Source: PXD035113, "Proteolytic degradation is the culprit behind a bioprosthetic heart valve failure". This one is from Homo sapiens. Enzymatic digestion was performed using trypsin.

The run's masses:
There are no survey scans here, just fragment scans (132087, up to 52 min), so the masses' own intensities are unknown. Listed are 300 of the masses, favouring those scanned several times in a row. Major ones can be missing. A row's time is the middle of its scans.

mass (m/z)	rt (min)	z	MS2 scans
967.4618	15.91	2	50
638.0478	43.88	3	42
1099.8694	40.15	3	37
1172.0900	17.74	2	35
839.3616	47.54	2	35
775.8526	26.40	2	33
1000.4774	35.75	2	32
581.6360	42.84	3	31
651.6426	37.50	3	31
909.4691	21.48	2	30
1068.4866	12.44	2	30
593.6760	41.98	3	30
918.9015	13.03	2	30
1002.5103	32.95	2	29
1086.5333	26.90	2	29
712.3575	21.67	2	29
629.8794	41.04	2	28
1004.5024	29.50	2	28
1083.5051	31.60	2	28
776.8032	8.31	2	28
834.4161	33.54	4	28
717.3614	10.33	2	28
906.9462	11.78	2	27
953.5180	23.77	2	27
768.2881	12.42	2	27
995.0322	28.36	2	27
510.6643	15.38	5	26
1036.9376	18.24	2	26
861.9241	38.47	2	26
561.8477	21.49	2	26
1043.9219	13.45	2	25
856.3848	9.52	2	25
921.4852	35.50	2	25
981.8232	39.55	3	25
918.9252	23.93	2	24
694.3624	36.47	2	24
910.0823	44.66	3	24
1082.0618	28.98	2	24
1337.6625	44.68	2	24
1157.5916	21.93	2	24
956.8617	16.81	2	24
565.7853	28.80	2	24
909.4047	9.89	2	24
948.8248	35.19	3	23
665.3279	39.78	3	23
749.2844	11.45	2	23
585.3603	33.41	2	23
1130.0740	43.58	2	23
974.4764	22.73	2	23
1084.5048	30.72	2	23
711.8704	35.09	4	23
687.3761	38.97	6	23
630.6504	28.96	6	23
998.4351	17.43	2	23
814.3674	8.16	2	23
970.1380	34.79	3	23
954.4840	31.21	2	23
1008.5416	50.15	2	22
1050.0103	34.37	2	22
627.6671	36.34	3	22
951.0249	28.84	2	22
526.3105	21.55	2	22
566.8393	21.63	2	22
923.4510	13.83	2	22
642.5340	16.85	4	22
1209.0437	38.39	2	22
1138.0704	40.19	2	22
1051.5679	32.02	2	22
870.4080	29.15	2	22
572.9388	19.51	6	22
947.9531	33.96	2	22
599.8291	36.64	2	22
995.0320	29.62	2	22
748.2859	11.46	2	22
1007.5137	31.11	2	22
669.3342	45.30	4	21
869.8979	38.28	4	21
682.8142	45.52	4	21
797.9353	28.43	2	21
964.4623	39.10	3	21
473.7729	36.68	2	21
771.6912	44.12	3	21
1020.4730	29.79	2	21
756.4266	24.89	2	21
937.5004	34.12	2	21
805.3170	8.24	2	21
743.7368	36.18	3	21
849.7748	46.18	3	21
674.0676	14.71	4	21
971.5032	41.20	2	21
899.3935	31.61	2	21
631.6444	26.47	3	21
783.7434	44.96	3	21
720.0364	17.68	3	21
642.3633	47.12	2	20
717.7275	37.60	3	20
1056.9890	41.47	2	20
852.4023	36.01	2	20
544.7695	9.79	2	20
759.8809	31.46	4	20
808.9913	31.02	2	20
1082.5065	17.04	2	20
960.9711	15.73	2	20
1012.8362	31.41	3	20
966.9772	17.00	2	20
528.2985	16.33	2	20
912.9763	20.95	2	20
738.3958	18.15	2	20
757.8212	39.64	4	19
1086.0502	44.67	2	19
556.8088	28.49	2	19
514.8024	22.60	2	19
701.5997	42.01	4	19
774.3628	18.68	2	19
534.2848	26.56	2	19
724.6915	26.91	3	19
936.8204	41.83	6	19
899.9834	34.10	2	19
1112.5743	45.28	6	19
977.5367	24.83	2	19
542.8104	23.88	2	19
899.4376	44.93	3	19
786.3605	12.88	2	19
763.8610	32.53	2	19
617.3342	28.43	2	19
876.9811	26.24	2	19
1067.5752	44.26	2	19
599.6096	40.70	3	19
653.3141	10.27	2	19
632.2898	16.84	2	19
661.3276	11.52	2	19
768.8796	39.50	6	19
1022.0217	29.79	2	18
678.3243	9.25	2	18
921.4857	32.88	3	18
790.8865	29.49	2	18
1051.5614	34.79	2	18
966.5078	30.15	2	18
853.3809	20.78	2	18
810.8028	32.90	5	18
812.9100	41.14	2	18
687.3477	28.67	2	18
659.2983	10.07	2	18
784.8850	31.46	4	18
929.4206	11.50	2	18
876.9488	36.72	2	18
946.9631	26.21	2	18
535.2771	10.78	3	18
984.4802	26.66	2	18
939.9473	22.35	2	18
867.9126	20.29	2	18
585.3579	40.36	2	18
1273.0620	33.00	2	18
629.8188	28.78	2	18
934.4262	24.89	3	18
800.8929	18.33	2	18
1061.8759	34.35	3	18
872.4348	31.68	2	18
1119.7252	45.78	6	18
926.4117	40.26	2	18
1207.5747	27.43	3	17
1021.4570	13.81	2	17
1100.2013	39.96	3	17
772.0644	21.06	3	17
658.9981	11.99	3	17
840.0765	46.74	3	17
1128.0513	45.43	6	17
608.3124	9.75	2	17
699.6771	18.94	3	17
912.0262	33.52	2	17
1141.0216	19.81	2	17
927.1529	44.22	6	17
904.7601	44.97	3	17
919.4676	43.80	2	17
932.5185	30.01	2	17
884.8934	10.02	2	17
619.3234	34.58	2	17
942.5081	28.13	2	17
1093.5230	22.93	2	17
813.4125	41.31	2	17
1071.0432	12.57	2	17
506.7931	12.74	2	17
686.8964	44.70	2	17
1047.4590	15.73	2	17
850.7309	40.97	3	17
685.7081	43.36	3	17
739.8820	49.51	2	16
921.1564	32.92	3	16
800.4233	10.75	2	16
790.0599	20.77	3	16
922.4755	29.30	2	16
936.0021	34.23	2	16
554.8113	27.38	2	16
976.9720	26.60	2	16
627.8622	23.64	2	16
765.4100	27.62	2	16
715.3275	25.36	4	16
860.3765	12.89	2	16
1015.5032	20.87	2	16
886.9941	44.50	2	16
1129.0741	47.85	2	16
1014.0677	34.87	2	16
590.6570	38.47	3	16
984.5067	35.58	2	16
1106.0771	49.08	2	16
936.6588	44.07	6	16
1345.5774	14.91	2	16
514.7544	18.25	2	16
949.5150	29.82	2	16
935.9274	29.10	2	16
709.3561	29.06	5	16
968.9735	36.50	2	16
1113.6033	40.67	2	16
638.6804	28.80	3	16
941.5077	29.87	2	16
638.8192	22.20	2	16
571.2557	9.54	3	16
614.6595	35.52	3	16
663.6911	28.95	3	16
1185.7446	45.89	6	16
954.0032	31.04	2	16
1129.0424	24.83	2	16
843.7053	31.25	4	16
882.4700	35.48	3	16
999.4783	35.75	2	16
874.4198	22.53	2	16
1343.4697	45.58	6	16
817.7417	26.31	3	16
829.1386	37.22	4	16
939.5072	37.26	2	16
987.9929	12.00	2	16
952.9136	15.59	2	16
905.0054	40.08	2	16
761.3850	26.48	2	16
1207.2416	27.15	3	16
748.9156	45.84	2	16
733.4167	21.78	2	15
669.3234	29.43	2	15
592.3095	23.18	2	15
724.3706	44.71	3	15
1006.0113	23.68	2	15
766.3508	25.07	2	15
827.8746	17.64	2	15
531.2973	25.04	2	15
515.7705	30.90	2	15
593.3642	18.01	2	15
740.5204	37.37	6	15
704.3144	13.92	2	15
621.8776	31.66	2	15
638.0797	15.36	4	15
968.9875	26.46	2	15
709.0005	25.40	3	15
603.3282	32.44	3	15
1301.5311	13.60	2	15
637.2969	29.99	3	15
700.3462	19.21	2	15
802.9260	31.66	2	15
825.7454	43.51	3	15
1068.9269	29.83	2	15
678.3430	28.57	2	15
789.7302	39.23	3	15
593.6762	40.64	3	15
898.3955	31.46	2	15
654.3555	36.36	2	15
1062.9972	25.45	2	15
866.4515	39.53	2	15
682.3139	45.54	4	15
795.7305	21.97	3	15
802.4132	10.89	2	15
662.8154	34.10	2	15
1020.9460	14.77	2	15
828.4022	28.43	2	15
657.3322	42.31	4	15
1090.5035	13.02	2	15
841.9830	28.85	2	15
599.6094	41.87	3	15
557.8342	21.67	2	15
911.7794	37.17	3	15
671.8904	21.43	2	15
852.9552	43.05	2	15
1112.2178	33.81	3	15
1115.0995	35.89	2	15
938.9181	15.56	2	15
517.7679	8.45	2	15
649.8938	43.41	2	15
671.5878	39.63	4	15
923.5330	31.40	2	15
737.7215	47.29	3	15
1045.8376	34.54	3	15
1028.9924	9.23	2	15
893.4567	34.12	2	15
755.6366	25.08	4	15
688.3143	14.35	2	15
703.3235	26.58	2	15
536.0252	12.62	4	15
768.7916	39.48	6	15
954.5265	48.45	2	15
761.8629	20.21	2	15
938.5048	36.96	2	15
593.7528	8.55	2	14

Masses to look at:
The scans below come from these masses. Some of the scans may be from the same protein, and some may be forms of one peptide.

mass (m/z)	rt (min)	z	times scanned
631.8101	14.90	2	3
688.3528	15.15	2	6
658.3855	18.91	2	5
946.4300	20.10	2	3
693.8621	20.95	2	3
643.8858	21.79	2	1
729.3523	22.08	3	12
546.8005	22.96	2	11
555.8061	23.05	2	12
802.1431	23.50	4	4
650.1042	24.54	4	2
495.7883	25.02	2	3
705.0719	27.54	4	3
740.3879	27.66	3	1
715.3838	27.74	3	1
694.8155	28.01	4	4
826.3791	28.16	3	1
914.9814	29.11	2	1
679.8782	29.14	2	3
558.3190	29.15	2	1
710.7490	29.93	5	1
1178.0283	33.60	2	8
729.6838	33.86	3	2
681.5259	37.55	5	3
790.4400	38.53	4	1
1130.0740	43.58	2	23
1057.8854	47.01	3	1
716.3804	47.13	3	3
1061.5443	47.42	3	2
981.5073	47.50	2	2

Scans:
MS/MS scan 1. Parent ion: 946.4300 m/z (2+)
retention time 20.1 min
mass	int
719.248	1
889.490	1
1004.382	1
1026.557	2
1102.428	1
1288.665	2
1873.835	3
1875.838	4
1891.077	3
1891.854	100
Interpretation: DTEEEDFHVDQVTTVK
Probability: 0.90
Also possible: nothing close
Protein: Alpha-1-antitrypsin (SERPINA1, P01009)
Matched peaks:
  1891.854 p
  1026.557 y9
  1288.665 y11
  719.248 b6
  889.490 y8
  1102.428 b9

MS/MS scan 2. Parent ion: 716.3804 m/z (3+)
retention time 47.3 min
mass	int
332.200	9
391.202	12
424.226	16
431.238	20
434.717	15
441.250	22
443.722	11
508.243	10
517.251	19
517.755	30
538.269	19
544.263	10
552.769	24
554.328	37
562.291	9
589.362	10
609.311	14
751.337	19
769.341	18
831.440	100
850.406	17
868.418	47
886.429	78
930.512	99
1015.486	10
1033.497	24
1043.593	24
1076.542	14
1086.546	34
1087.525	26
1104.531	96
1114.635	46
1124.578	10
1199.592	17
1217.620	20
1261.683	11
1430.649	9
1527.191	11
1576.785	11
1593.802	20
Interpretation: ELDRD[Carbamidomethyl]TVFALVNYIFFK
Probability: 0.10
Also possible: ELD[Carbamidomethyl]RDTVFALVNYIFFK (0.10); E[Carbamidomethyl]LDRDTVFALVNYIFFK (0.10); [Carbamidomethyl]-ELDRDTVFALVNYIFFK (0.05); other (0.65)
These differ only in where the modification sits.
Protein: Alpha-1-antitrypsin (SERPINA1, P01009), if the peptide is right
Matched peaks, assuming the first:
  831.440 y6
  930.512 y7
  1104.531 b9
  886.429 b7
  868.418 b7-H2O
  1114.635 y9
  554.328 y4
  552.769 b9^2+
  1033.497 b8
  1043.593 y8
  441.250 y3
  1593.802 b13
  1217.620 b10
  538.269 int(NYIF)
  517.251 b8^2+
  769.341 b6-H2O
  1199.592 b10-H2O
  424.226 y3-NH3
  434.717 b7-H2O^2+
  609.311 b10^2+
  1076.542 a9
  443.722 b7^2+
  1576.785 b13-NH3
  1261.683 y10
  508.243 b8-H2O^2+
  544.263 b9-NH3^2+
  1015.486 b8-H2O
  332.200 int(FAL)

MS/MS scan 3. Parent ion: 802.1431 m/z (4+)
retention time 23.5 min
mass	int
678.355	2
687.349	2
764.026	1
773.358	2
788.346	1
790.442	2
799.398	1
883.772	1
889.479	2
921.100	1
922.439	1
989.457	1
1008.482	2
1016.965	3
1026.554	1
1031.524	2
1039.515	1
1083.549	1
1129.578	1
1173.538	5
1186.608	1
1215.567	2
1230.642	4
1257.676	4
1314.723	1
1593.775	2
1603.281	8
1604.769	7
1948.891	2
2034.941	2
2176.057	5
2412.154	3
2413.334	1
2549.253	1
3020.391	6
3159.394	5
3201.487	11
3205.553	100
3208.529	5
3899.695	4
Interpretation: GKWERPFEVKDTE[Carbamidomethyl]EEDFHVDQVTTVK
Probability: 0.05
Also possible: GKWERPFEVKDTEE[Carbamidomethyl]EDFHVDQVTTVK (0.05); GKWERPFEVKDTEEE[Carbamidomethyl]DFHVDQVTTVK (0.05); GKWERPFEVKD[Carbamidomethyl]TEEEDFHVDQVTTVK (0.05); other (0.80)
These differ only in where the modification sits.
Protein: Alpha-1-antitrypsin (SERPINA1, P01009), if the peptide is right
Matched peaks, assuming the first:
  3205.553 p
  1603.281 p^2+
  3020.391 y24
  2176.057 y18
  1257.676 b10
  1016.965 b16^2+
  790.442 y7
  1948.891 y16
  2549.253 y21
  1129.578 b9
  1026.554 y9

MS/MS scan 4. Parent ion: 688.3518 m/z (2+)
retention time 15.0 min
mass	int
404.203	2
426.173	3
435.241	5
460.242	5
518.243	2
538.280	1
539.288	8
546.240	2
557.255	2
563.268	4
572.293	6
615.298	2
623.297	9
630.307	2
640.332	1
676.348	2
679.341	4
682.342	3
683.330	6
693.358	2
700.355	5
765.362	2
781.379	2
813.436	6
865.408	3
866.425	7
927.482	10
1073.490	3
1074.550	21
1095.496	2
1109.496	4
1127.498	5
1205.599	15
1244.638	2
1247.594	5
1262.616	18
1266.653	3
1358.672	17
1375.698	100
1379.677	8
Interpretation: LGMFNIQHC[Carbamidomethyl]KK
Probability: 0.99
Also possible: nothing close
Protein: Alpha-1-antitrypsin (SERPINA1, P01009)
Matched peaks:
  1375.698 p
  1074.550 y8
  1262.616 y10
  1205.599 y9
  927.482 y7
  623.297 y10-NH3^2+
  572.293 y4
  683.330 y5-NH3
  813.436 y6
  700.355 y5
  435.241 y3
  679.341 p-H2O^2+
  563.268 b5
  676.348 b6
  615.298 b10^2+
  546.240 b5-NH3

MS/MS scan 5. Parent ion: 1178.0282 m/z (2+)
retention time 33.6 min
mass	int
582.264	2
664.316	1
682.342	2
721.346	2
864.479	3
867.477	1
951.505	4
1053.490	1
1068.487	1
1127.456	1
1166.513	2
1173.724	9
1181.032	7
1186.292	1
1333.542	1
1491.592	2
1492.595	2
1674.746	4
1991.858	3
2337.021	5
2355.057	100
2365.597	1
Interpretation: SYLSMVGSC[Carbamidomethyl]C[Carbamidomethyl]TSASPTVC[Carbamidomethyl]FLK
Probability: 0.90
Also possible: nothing close
Protein: Vitamin D-binding protein (GC, P02774)
Matched peaks:
  2355.057 p
  951.505 y8
  1674.746 y15
  864.479 y7
  1991.858 y18
  1492.595 b14 iso1
  1491.592 b14
  582.264 b5
  1333.542 b12
  1127.456 b10-H2O

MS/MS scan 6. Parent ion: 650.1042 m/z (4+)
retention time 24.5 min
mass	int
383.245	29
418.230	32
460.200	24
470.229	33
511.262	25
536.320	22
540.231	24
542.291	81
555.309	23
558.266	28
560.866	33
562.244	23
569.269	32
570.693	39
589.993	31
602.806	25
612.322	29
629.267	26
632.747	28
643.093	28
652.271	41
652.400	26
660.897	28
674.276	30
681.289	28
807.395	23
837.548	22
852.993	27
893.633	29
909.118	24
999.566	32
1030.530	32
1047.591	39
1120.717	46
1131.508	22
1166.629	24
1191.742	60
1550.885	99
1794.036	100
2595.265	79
Interpretation: VFSNGADLSGVTEEAPLKLSKAVHK
Probability: 0.90
Also possible: nothing close
Protein: Alpha-1-antitrypsin (SERPINA1, P01009)
Matched peaks:
  1794.036 y17
  1550.885 y14
  1191.742 y11
  1120.717 y10
  560.866 y10^2+
  674.276 b7-NH3
  383.245 y3
  660.897 y12^2+
  558.266 b6-H2O
  652.400 y12-NH3^2+

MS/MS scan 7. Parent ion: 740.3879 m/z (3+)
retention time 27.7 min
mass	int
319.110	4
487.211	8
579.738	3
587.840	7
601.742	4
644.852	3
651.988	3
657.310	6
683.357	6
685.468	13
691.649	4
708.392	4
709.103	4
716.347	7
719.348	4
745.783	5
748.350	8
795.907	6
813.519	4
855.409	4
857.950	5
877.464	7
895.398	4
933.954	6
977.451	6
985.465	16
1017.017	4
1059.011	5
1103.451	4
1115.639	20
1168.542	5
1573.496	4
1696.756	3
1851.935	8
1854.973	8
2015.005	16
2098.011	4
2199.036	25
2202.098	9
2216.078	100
Interpretation: [Carbamidomethyl]-VFSNGADLSGVTEEAPLKLSK
Probability: 0.30
Also possible: other (0.70)
Protein: Alpha-1-antitrypsin (SERPINA1, P01009), if the peptide is right
Matched peaks:
  1115.639 y10
  685.468 y6
  857.950 y17^2+

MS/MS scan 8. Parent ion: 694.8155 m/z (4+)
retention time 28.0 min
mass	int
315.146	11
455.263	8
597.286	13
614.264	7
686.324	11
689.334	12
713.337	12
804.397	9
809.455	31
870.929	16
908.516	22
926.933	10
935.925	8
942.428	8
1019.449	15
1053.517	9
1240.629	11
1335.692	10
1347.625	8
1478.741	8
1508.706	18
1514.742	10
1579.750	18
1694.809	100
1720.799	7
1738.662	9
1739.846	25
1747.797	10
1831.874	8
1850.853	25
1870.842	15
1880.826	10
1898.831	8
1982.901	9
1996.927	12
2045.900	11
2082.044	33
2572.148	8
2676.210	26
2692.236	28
Interpretation: no confident match

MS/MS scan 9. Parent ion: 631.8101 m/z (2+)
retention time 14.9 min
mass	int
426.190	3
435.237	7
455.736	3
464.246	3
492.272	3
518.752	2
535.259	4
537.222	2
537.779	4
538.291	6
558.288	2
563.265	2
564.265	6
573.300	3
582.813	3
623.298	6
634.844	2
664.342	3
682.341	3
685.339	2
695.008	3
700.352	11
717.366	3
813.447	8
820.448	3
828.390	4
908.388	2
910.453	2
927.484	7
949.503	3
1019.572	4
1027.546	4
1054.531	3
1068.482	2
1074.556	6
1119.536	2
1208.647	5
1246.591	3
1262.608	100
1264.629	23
Against scan 4, the neutral mass is about 113.08 Da lighter. The peaks in common include that scan's y3, y5, y6, y7 and y8. Shifted by that mass: that scan's b6 to 563.265 (b5 here).
Interpretation: GMFNIQHC[Carbamidomethyl]KK
Probability: 0.99
Also possible: nothing close
Protein: Alpha-1-antitrypsin (SERPINA1, P01009)
Matched peaks:
  1262.608 p
  700.352 y5
  813.447 y6
  927.484 y7
  435.237 y3
  1074.556 y8
  623.298 p-NH3^2+
  537.779 y8^2+
  828.390 b7
  464.246 y7^2+
  455.736 y7-NH3^2+
  426.190 int(HC[Carbamidomethyl]K)
  563.265 b5
  910.453 y7-NH3

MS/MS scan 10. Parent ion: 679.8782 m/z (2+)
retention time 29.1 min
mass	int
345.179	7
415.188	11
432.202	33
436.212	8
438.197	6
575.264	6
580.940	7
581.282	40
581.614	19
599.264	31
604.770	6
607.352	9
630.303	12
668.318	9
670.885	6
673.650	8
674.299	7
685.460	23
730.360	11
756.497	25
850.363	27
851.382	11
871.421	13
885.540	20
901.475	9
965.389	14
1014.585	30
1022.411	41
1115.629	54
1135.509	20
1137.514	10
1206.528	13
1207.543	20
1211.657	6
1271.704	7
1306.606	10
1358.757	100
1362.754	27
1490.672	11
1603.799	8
Interpretation: SGVTEEAPLKLSK
Probability: 0.99
Also possible: nothing close
Protein: Alpha-1-antitrypsin (SERPINA1, P01009)
Matched peaks:
  1358.757 p
  1115.629 y10
  1014.585 y9
  756.497 y7
  685.460 y6
  885.540 y8
  345.179 b4
  674.299 b7

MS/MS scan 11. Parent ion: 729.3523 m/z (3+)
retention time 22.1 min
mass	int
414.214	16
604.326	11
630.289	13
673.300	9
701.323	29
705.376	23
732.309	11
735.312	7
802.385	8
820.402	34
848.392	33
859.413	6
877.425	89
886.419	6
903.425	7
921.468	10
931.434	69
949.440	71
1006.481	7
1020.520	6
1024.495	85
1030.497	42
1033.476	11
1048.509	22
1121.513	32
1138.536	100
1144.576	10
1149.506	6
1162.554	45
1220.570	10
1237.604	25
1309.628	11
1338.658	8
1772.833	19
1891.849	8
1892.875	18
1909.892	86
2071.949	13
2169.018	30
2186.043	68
Interpretation: LYHSEAFTVNFGDTEEAKK
Probability: 0.99
Also possible: nothing close
Protein: Alpha-1-antitrypsin (SERPINA1, P01009)
Matched peaks:
  1138.536 y10
  877.425 y8
  1909.892 y17
  1024.495 y9
  949.440 b8
  931.434 b8-H2O
  2186.043 p
  1162.554 b10
  1030.497 b9-H2O
  820.402 y7
  848.392 b7
  1121.513 y10-NH3
  701.323 b6
  1237.604 y11
  705.376 y6
  1048.509 b9
  1772.833 y16
  1892.875 y17-NH3
  414.214 b3
  630.289 b5
  604.326 y5
  1309.628 b11
  1220.570 y11-NH3
  1338.658 y12
  802.385 y7-H2O
  1006.481 y9-H2O
  1020.520 a9
  859.413 y8-H2O

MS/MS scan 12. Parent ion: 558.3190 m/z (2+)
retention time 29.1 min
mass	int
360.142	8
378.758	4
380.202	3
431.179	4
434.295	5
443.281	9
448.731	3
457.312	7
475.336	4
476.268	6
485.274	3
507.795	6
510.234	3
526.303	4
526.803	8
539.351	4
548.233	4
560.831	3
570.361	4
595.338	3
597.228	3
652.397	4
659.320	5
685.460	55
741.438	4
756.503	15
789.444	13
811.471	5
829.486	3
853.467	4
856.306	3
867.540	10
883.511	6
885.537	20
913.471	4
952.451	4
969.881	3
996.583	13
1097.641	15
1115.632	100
Against scan 10, the neutral mass is about 243.12 Da lighter. The peaks in common include that scan's y6, y7 and y8. Shifted by that mass: that scan's b7 to 431.179 (b4 here).
Interpretation: TEEAPLKLSK
Probability: 0.99
Also possible: nothing close
Protein: Alpha-1-antitrypsin (SERPINA1, P01009)
Matched peaks:
  1115.632 p
  685.460 y6
  885.537 y8
  756.503 y7
  996.583 y9-H2O
  867.540 y8-H2O
  443.281 y8^2+
  360.142 b3
  457.312 y4-H2O
  507.795 y9^2+
  476.268 b9-H2O^2+
  431.179 b4
  378.758 y7^2+
  485.274 b9^2+

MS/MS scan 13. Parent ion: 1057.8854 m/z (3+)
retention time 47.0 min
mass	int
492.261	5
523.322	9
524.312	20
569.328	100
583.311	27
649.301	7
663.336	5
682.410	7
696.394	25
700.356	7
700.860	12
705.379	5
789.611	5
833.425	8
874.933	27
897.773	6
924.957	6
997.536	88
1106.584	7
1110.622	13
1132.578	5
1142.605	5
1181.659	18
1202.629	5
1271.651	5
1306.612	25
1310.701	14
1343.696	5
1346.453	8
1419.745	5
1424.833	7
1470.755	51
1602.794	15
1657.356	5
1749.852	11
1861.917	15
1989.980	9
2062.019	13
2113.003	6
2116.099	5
Interpretation: [Carbamyl]-AVLTIDEKGTEAAGAMFLEAIPMSIPPEVK
Probability: 0.25
Also possible: other (0.75)
Protein: Alpha-1-antitrypsin (SERPINA1, P01009), if the peptide is right
Matched peaks:
  569.328 y5
  997.536 y9
  1470.755 b15
  874.933 b17^2+
  1181.659 y11
  1861.917 b18
  1310.701 y12
  1110.622 y10
  2062.019 b20
  700.860 b14^2+ iso1
  523.322 b5-H2O
  682.410 y6
  700.356 b14^2+
  1271.651 b12
  663.336 b13-NH3^2+

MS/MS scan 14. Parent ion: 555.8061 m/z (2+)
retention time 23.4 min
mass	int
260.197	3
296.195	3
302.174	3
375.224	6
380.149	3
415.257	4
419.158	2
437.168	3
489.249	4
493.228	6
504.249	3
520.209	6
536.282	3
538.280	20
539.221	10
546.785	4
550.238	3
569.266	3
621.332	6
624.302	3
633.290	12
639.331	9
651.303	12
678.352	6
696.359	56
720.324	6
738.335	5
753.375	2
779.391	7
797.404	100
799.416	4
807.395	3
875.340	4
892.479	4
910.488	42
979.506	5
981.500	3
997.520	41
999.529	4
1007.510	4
Interpretation: LSITGTYDLK
Probability: 0.99
Also possible: nothing close
Protein: Alpha-1-antitrypsin (SERPINA1, P01009)
Matched peaks:
  797.404 y7
  696.359 y6
  910.488 y8
  997.520 y9
  639.331 y5
  779.391 y7-H2O
  375.224 y3
  493.228 int(TYDL)
  678.352 y6-H2O
  979.506 y9-H2O
  415.257 b4
  892.479 y8-H2O
  437.168 int(GTYD)
  296.195 b3-H2O
  260.197 y2

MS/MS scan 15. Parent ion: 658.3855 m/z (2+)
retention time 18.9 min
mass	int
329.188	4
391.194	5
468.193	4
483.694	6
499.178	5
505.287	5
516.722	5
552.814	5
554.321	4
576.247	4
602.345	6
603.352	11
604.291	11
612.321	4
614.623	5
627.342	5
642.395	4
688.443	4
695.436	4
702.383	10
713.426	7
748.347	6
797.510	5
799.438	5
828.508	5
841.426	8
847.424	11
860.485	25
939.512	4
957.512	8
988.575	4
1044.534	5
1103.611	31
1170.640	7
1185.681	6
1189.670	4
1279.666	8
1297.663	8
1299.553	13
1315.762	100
Interpretation: LVDKFLED[Dehydrated]VKK
Probability: 0.20
Also possible: LVDKFLE[Dehydrated]DVKK (0.20); other (0.60)
These differ only in where the modification sits.
Protein: Alpha-1-antitrypsin (SERPINA1, P01009), if the peptide is right
Matched peaks, assuming the first:
  1315.762 p
  1103.611 y9
  860.485 y7
  603.352 b5
  713.426 y6
  988.575 y8

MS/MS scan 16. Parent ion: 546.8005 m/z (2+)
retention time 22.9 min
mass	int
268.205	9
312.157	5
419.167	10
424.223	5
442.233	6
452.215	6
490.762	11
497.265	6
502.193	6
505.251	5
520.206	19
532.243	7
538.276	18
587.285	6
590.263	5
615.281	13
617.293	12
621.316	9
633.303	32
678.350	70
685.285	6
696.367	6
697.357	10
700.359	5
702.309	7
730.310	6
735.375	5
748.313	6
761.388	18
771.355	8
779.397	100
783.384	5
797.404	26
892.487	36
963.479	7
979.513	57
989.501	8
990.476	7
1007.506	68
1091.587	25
Interpretation: no reliable match

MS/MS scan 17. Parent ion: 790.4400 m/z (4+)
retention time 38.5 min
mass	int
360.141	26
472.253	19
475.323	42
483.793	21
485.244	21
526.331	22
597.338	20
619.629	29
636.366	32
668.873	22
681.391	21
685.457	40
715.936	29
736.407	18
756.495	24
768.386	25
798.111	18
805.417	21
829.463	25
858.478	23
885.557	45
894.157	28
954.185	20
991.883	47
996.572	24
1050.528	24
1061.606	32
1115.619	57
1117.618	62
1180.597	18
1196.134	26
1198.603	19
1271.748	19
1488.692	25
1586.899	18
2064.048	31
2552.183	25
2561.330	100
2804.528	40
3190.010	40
Relative to scan 10, the neutral mass is about 1799.99 Da heavier. The peaks in common include scan 10's y6, y7, y8 and y10.
Interpretation: SVLGQLGITKVFSNGADLSGVTEEAPLKLSK
Probability: 0.90
Also possible: nothing close
Protein: Alpha-1-antitrypsin (SERPINA1, P01009)
Matched peaks:
  1115.619 y10
  885.557 y8
  475.323 y4
  685.457 y6
  636.366 y12^2+
  360.141 int(TEE)
  1196.134 y23^2+
  829.463 y16^2+
  996.572 y9-H2O
  756.495 y7

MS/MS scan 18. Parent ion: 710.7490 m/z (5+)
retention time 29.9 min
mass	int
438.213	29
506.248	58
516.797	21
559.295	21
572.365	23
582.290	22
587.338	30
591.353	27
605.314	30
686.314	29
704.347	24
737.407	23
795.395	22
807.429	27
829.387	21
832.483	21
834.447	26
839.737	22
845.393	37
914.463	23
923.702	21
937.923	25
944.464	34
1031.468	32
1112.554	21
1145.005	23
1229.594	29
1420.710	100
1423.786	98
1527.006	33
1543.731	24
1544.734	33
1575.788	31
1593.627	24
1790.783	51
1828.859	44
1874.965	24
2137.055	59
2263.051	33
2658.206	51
Interpretation: WERPFEVKDTEEEDFHVDQVTTVKVPMMK
Probability: 0.90
Also possible: nothing close
Protein: Alpha-1-antitrypsin (SERPINA1, P01009)
Matched peaks:
  506.248 y4
  1790.783 b14
  845.393 b6
  944.464 b7
  605.314 y5
  1874.965 y16
  1145.005 b18^2+
  829.387 b13-H2O^2+
  832.483 y7

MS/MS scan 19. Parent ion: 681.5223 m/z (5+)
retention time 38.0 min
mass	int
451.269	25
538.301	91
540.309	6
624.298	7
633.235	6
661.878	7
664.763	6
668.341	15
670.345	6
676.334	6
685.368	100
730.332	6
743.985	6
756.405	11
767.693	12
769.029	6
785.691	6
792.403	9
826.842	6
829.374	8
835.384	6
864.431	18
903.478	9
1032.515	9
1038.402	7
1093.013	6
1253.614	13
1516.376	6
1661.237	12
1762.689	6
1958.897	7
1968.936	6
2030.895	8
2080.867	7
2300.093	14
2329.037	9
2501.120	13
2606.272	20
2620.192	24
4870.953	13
Interpretation: TDTSHHDQDHPTFN[Deamidated]KITPNLAEFAFSLYR
Probability: 0.35
Also possible: TDTSHHDQDHPTFNKITPN[Deamidated]LAEFAFSLYR (0.30); TDTSHHDQ[Deamidated]DHPTFNKITPNLAEFAFSLYR (0.10); TDTSHHDQDHPTFNKITPNLAEFAFSLYR isolated at M+1 (0.05); other (0.20)
Protein: Alpha-1-antitrypsin (SERPINA1, P01009), if the peptide is right
Matched peaks, assuming the first:
  685.368 y5
  538.301 y4
  451.269 y3
  668.341 y5-NH3
  2501.120 b22
  767.693 b20^3+
  756.405 y6
  903.478 y7
  1032.515 y8

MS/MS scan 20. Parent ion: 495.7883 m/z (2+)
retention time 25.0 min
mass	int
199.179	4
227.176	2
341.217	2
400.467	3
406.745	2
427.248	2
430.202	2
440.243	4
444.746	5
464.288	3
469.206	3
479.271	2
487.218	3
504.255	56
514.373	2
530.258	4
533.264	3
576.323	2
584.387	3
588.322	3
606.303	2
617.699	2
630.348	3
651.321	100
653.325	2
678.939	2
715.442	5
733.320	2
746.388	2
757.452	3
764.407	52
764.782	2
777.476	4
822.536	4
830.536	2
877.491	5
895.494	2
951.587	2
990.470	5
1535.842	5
Interpretation: no peptide assigned

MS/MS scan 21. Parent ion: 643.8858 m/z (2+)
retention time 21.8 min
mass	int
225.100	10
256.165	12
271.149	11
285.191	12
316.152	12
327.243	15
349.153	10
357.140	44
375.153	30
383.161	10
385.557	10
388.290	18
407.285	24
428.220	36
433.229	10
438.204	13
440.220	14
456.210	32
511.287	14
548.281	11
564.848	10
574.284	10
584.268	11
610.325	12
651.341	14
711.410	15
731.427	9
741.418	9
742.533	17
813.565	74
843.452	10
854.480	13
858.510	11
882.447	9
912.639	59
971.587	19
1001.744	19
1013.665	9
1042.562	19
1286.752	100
Interpretation: GTDTVAGLALIKK
Probability: 0.99
Also possible: nothing close
Protein: Nicotinamide phosphoribosyltransferase (NAMPT, P43490)
Matched peaks:
  813.565 y8
  912.639 y9
  357.140 b4-H2O
  456.210 b5-H2O
  375.153 b4
  407.285 y8^2+
  388.290 y3
  742.533 y7
  316.152 int(DTV)
  584.268 b7-H2O
  564.848 y11^2+
  1013.665 y10

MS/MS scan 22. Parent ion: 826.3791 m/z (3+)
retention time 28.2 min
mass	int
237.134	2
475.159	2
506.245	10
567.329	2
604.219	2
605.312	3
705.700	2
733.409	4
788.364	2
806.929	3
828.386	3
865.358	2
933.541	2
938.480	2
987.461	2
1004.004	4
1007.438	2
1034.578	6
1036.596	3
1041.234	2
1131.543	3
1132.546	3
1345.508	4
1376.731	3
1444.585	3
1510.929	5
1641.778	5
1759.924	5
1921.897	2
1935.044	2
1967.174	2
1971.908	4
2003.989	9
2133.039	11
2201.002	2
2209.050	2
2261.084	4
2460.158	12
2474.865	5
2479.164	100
Interpretation: unknown

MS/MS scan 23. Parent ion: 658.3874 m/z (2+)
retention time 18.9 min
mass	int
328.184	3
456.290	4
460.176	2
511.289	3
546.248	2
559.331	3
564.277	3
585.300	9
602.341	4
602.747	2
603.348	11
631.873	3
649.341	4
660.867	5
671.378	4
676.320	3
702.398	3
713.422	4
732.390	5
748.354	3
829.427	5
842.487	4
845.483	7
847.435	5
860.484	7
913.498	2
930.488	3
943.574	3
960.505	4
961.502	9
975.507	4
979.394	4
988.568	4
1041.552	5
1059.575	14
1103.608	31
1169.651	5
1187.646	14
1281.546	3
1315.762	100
Interpretation: no reliable match

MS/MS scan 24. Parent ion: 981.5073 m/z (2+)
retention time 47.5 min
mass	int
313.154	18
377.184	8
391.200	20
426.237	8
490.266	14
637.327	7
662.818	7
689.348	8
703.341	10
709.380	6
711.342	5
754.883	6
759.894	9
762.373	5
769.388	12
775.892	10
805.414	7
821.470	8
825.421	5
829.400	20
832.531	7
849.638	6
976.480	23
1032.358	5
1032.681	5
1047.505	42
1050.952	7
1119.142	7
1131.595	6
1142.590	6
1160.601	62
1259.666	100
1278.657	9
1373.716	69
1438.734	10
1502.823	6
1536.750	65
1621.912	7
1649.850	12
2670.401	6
Interpretation: ELDRDTVFALVNYIFF
Probability: 0.99
Also possible: nothing close
Protein: Alpha-1-antitrypsin (SERPINA1, P01009)
Matched peaks:
  1259.666 b11
  1373.716 b12
  1536.750 b13
  1160.601 b10
  1047.505 b9
  976.480 b8
  829.400 b7
  313.154 y2
  490.266 int(LVNY)
  1649.850 b14
  703.341 y5
  759.894 b13-H2O^2+
  377.184 int(VNY)
  426.237 y3
  1142.590 b10-H2O
  825.421 b14^2+

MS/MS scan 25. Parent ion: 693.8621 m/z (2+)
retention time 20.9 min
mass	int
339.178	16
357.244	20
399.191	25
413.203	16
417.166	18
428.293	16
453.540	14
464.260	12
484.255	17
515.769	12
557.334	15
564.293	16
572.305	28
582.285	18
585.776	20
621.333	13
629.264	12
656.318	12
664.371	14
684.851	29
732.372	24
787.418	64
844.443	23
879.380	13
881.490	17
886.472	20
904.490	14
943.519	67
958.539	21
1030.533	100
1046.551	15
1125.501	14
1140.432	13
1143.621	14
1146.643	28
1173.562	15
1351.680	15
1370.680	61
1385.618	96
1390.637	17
Interpretation: GADLSGVTEEAPLK
Probability: 0.99
Also possible: nothing close
Protein: Alpha-1-antitrypsin (SERPINA1, P01009)
Matched peaks:
  1030.533 y10
  943.519 y9
  787.418 y7
  684.851 p-H2O^2+
  572.305 y11^2+
  886.472 y8
  357.244 y3
  582.285 b7-H2O
  428.293 y4
  557.334 y5
  1143.621 y11
  515.769 y10^2+

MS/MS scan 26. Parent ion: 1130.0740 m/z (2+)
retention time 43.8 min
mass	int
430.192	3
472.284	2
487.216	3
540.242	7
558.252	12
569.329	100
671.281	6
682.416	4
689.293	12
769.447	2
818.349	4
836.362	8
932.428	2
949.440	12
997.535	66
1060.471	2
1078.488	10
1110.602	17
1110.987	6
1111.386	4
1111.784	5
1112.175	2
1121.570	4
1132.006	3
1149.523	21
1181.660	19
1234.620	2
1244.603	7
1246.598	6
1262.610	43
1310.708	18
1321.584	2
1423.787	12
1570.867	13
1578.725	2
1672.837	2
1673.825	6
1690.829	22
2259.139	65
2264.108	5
Interpretation: GTEAAGAMFLEAIPMSIPPEVK
Probability: 0.99
Also possible: nothing close
Protein: Alpha-1-antitrypsin (SERPINA1, P01009)
Matched peaks:
  569.329 y5
  997.535 y9
  2259.139 p
  1262.610 b13
  1690.829 b17
  1149.523 b12
  1181.660 y11
  1310.708 y12
  1570.867 y14
  1423.787 y13
  949.440 b10
  558.252 b7
  689.293 b8
  1078.488 b11
  836.362 b9
  540.242 b7-H2O
  1244.603 b13-H2O
  671.281 b8-H2O
  1121.570 p-NH3^2+
  682.416 y6
  818.349 b9-H2O
  487.216 b6
  430.192 b5
  1060.471 b11-H2O
  769.447 y7
  472.284 y4
  1234.620 a13

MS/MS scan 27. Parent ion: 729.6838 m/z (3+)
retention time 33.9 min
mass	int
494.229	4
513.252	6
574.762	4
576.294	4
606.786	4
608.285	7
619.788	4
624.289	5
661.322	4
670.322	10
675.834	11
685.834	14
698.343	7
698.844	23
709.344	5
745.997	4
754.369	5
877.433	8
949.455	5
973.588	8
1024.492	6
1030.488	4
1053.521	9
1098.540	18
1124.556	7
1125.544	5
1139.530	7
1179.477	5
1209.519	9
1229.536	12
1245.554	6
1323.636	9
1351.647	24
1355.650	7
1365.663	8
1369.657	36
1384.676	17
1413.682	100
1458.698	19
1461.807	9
Against scan 11, the neutral mass is about 0.99 Da heavier. Shared peaks include scan 11's b8, y8 and y9. Moved by the same mass: that scan's y10 to 1139.530.
Interpretation: LYHSEAFTVN[Deamidated]FGDTEEAKK
Probability: 0.70
Also possible: LYHSEAFTVNFGDTEEAKK isolated at M+1 (0.10); other (0.20)
A deamidated peptide is hard to tell from a heavier isotope of the unmodified one.
Protein: Alpha-1-antitrypsin (SERPINA1, P01009), if the peptide is right
Matched peaks, assuming the first:
  670.322 y12^2+
  877.433 y8
  1139.530 y10
  1024.492 y9
  949.455 b8
  661.322 y12-H2O^2+
  619.788 y11^2+
  1030.488 b9-H2O

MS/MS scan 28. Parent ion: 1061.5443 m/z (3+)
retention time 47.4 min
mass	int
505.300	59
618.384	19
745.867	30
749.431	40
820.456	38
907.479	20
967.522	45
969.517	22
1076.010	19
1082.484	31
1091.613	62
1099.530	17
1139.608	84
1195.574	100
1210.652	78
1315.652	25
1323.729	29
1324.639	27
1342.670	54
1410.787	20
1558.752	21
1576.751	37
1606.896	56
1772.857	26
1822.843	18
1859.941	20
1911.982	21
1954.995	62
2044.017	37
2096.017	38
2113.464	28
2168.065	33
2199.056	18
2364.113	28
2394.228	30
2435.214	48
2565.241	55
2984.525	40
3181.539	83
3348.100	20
Interpretation: QLAHQSNSTN[Deamidated]IFFSPVSIATAFAMLSLGTK
Probability: 0.45
Also possible: QLAHQSN[Deamidated]STNIFFSPVSIATAFAMLSLGTK (0.25); Q[Deamidated]LAHQSNSTNIFFSPVSIATAFAMLSLGTK (0.10); QLAHQ[Deamidated]SNSTNIFFSPVSIATAFAMLSLGTK (0.05)
These differ only in where the modification sits.
Protein: Alpha-1-antitrypsin (SERPINA1, P01009)
Matched peaks, assuming the first:
  1195.574 b11
  1139.608 y11
  1210.652 y12
  1954.995 b18-H2O
  505.300 y5
  1606.896 y16
  2565.241 b24
  967.522 y9
  749.431 y7
  820.456 y8
  2044.017 b19
  1576.751 b14
  1082.484 b10
  1323.729 y13
  1324.639 b12-H2O
  1772.857 b16
  1558.752 b14-H2O
  1410.787 y14
  618.384 y6
  2199.056 b21-NH3
  1099.530 b21-H2O^2+

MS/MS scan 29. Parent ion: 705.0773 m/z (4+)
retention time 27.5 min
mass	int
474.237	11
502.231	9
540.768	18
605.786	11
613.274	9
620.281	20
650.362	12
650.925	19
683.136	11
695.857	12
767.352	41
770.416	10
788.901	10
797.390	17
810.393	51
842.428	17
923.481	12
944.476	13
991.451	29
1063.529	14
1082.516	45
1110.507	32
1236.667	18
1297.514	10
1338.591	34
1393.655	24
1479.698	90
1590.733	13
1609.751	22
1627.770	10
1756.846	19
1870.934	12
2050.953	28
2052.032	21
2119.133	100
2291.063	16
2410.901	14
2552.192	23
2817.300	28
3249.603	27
Interpretation: HQPQEFPT[Dehydrated]YVEPTNDEIC[Carbamidomethyl]EAFRK
Probability: 0.25
Also possible: HQPQEFPTYVE[Dehydrated]PTNDEIC[Carbamidomethyl]EAFRK (0.15); other (0.60)
These differ only in where the modification sits.
Protein: Vitamin D-binding protein (GC, P02774), if the peptide is right
Matched peaks, assuming the first:
  1479.698 y12
  810.393 y6
  1082.516 a9
  767.352 b6
  1110.507 b9
  2050.953 y17
  2817.300 p
  2552.192 y21
  620.281 b5
  1590.733 y13-H2O
  923.481 y7
  650.362 y5
  502.231 int(PQEF)

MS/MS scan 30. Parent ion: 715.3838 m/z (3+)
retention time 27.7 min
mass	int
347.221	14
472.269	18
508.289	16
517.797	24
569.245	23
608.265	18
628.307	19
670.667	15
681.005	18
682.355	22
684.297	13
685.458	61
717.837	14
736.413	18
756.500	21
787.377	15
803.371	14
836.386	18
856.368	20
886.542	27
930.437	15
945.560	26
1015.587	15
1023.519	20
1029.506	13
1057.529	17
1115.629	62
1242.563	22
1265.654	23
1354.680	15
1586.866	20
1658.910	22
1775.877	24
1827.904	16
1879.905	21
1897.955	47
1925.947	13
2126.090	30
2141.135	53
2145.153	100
Interpretation: VFS[Dehydrated]NGADLSGVTEEAPLKLSK
Probability: 0.25
Also possible: VFSNGAD[Dehydrated]LSGVTEEAPLKLSK (0.10); other (0.65)
These differ only in where the modification sits.
Protein: Alpha-1-antitrypsin (SERPINA1, P01009), if the peptide is right
Matched peaks, assuming the first:
  1115.629 y10
  685.458 y6
  1897.955 y19
  1242.563 b13-NH3
  682.355 y20^3+
  756.500 y7
  1586.866 y15
  856.368 b9-NH3
  736.413 y14^2+
  930.437 b10
  1029.506 b11

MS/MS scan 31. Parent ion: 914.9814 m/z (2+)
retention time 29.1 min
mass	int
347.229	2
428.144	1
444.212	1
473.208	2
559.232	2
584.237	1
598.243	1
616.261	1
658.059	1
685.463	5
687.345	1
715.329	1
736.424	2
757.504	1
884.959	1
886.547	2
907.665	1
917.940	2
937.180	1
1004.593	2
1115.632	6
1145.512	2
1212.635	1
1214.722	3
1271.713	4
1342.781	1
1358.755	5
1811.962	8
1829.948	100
Interpretation: NGADLSGVTEEAPLKLSK
Probability: 0.90
Also possible: nothing close
Protein: Alpha-1-antitrypsin (SERPINA1, P01009)
Matched peaks:
  1115.632 y10
  685.463 y6
  1358.755 y13
  1271.713 y12
  736.424 y14^2+
  347.229 y3
  598.243 b7-NH3

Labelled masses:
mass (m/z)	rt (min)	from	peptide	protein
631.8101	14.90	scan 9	GMFNIQHC[Carbamidomethyl]KK	SERPINA1
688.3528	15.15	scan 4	LGMFNIQHC[Carbamidomethyl]KK	SERPINA1
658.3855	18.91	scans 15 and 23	LVDKFLED[Dehydrated]VKK (only a guess)	SERPINA1, if the peptide is right
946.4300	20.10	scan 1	DTEEEDFHVDQVTTVK	SERPINA1
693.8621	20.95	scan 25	GADLSGVTEEAPLK	SERPINA1
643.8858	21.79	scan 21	GTDTVAGLALIKK	NAMPT
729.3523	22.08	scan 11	LYHSEAFTVNFGDTEEAKK	SERPINA1
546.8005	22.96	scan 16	no label	-
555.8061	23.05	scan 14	LSITGTYDLK	SERPINA1
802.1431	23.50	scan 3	GKWERPFEVKDTE[Carbamidomethyl]EEDFHVDQVTTVK (only a guess)	SERPINA1, if the peptide is right
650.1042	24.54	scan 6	VFSNGADLSGVTEEAPLKLSKAVHK	SERPINA1
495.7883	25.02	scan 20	no label	-
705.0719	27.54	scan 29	HQPQEFPT[Dehydrated]YVEPTNDEIC[Carbamidomethyl]EAFRK (only a guess)	GC, if the peptide is right
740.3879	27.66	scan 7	[Carbamidomethyl]-VFSNGADLSGVTEEAPLKLSK (only a guess)	SERPINA1, if the peptide is right
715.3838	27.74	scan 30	VFS[Dehydrated]NGADLSGVTEEAPLKLSK (only a guess)	SERPINA1, if the peptide is right
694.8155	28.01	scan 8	no label	-
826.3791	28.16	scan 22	no label	-
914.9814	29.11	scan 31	NGADLSGVTEEAPLKLSK	SERPINA1
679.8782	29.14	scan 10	SGVTEEAPLKLSK	SERPINA1
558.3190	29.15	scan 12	TEEAPLKLSK	SERPINA1
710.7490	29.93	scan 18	WERPFEVKDTEEEDFHVDQVTTVKVPMMK	SERPINA1
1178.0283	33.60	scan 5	SYLSMVGSC[Carbamidomethyl]C[Carbamidomethyl]TSASPTVC[Carbamidomethyl]FLK	GC
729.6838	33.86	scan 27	LYHSEAFTVN[Deamidated]FGDTEEAKK (uncertain)	SERPINA1, if the peptide is right
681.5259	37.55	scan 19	TDTSHHDQDHPTFN[Deamidated]KITPNLAEFAFSLYR (only a guess)	SERPINA1, if the peptide is right
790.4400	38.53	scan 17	SVLGQLGITKVFSNGADLSGVTEEAPLKLSK	SERPINA1
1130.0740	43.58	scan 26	GTEAAGAMFLEAIPMSIPPEVK	SERPINA1
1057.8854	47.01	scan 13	[Carbamyl]-AVLTIDEKGTEAAGAMFLEAIPMSIPPEVK (only a guess)	SERPINA1, if the peptide is right
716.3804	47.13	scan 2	ELDRD[Carbamidomethyl]TVFALVNYIFFK (only a guess)	SERPINA1, if the peptide is right
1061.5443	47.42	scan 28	QLAHQSNSTN[Deamidated]IFFSPVSIATAFAMLSLGTK (site uncertain)	SERPINA1
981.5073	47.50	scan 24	ELDRDTVFALVNYIFF	SERPINA1

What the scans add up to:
- Scans 1, 4, 6, 9, 10, 11, 12, 14, 17, 18, 24, 25, 26, 28 and 31: 15 peptides of Alpha-1-antitrypsin (SERPINA1, P01009). These scans cover residues 64-93, 161-179, 199-214, 218-246, 248-258, 315-359 and 368-389 of its 418 residues. Scans 2, 3, 7, 13, 15, 19, 27 and 30 may belong here too.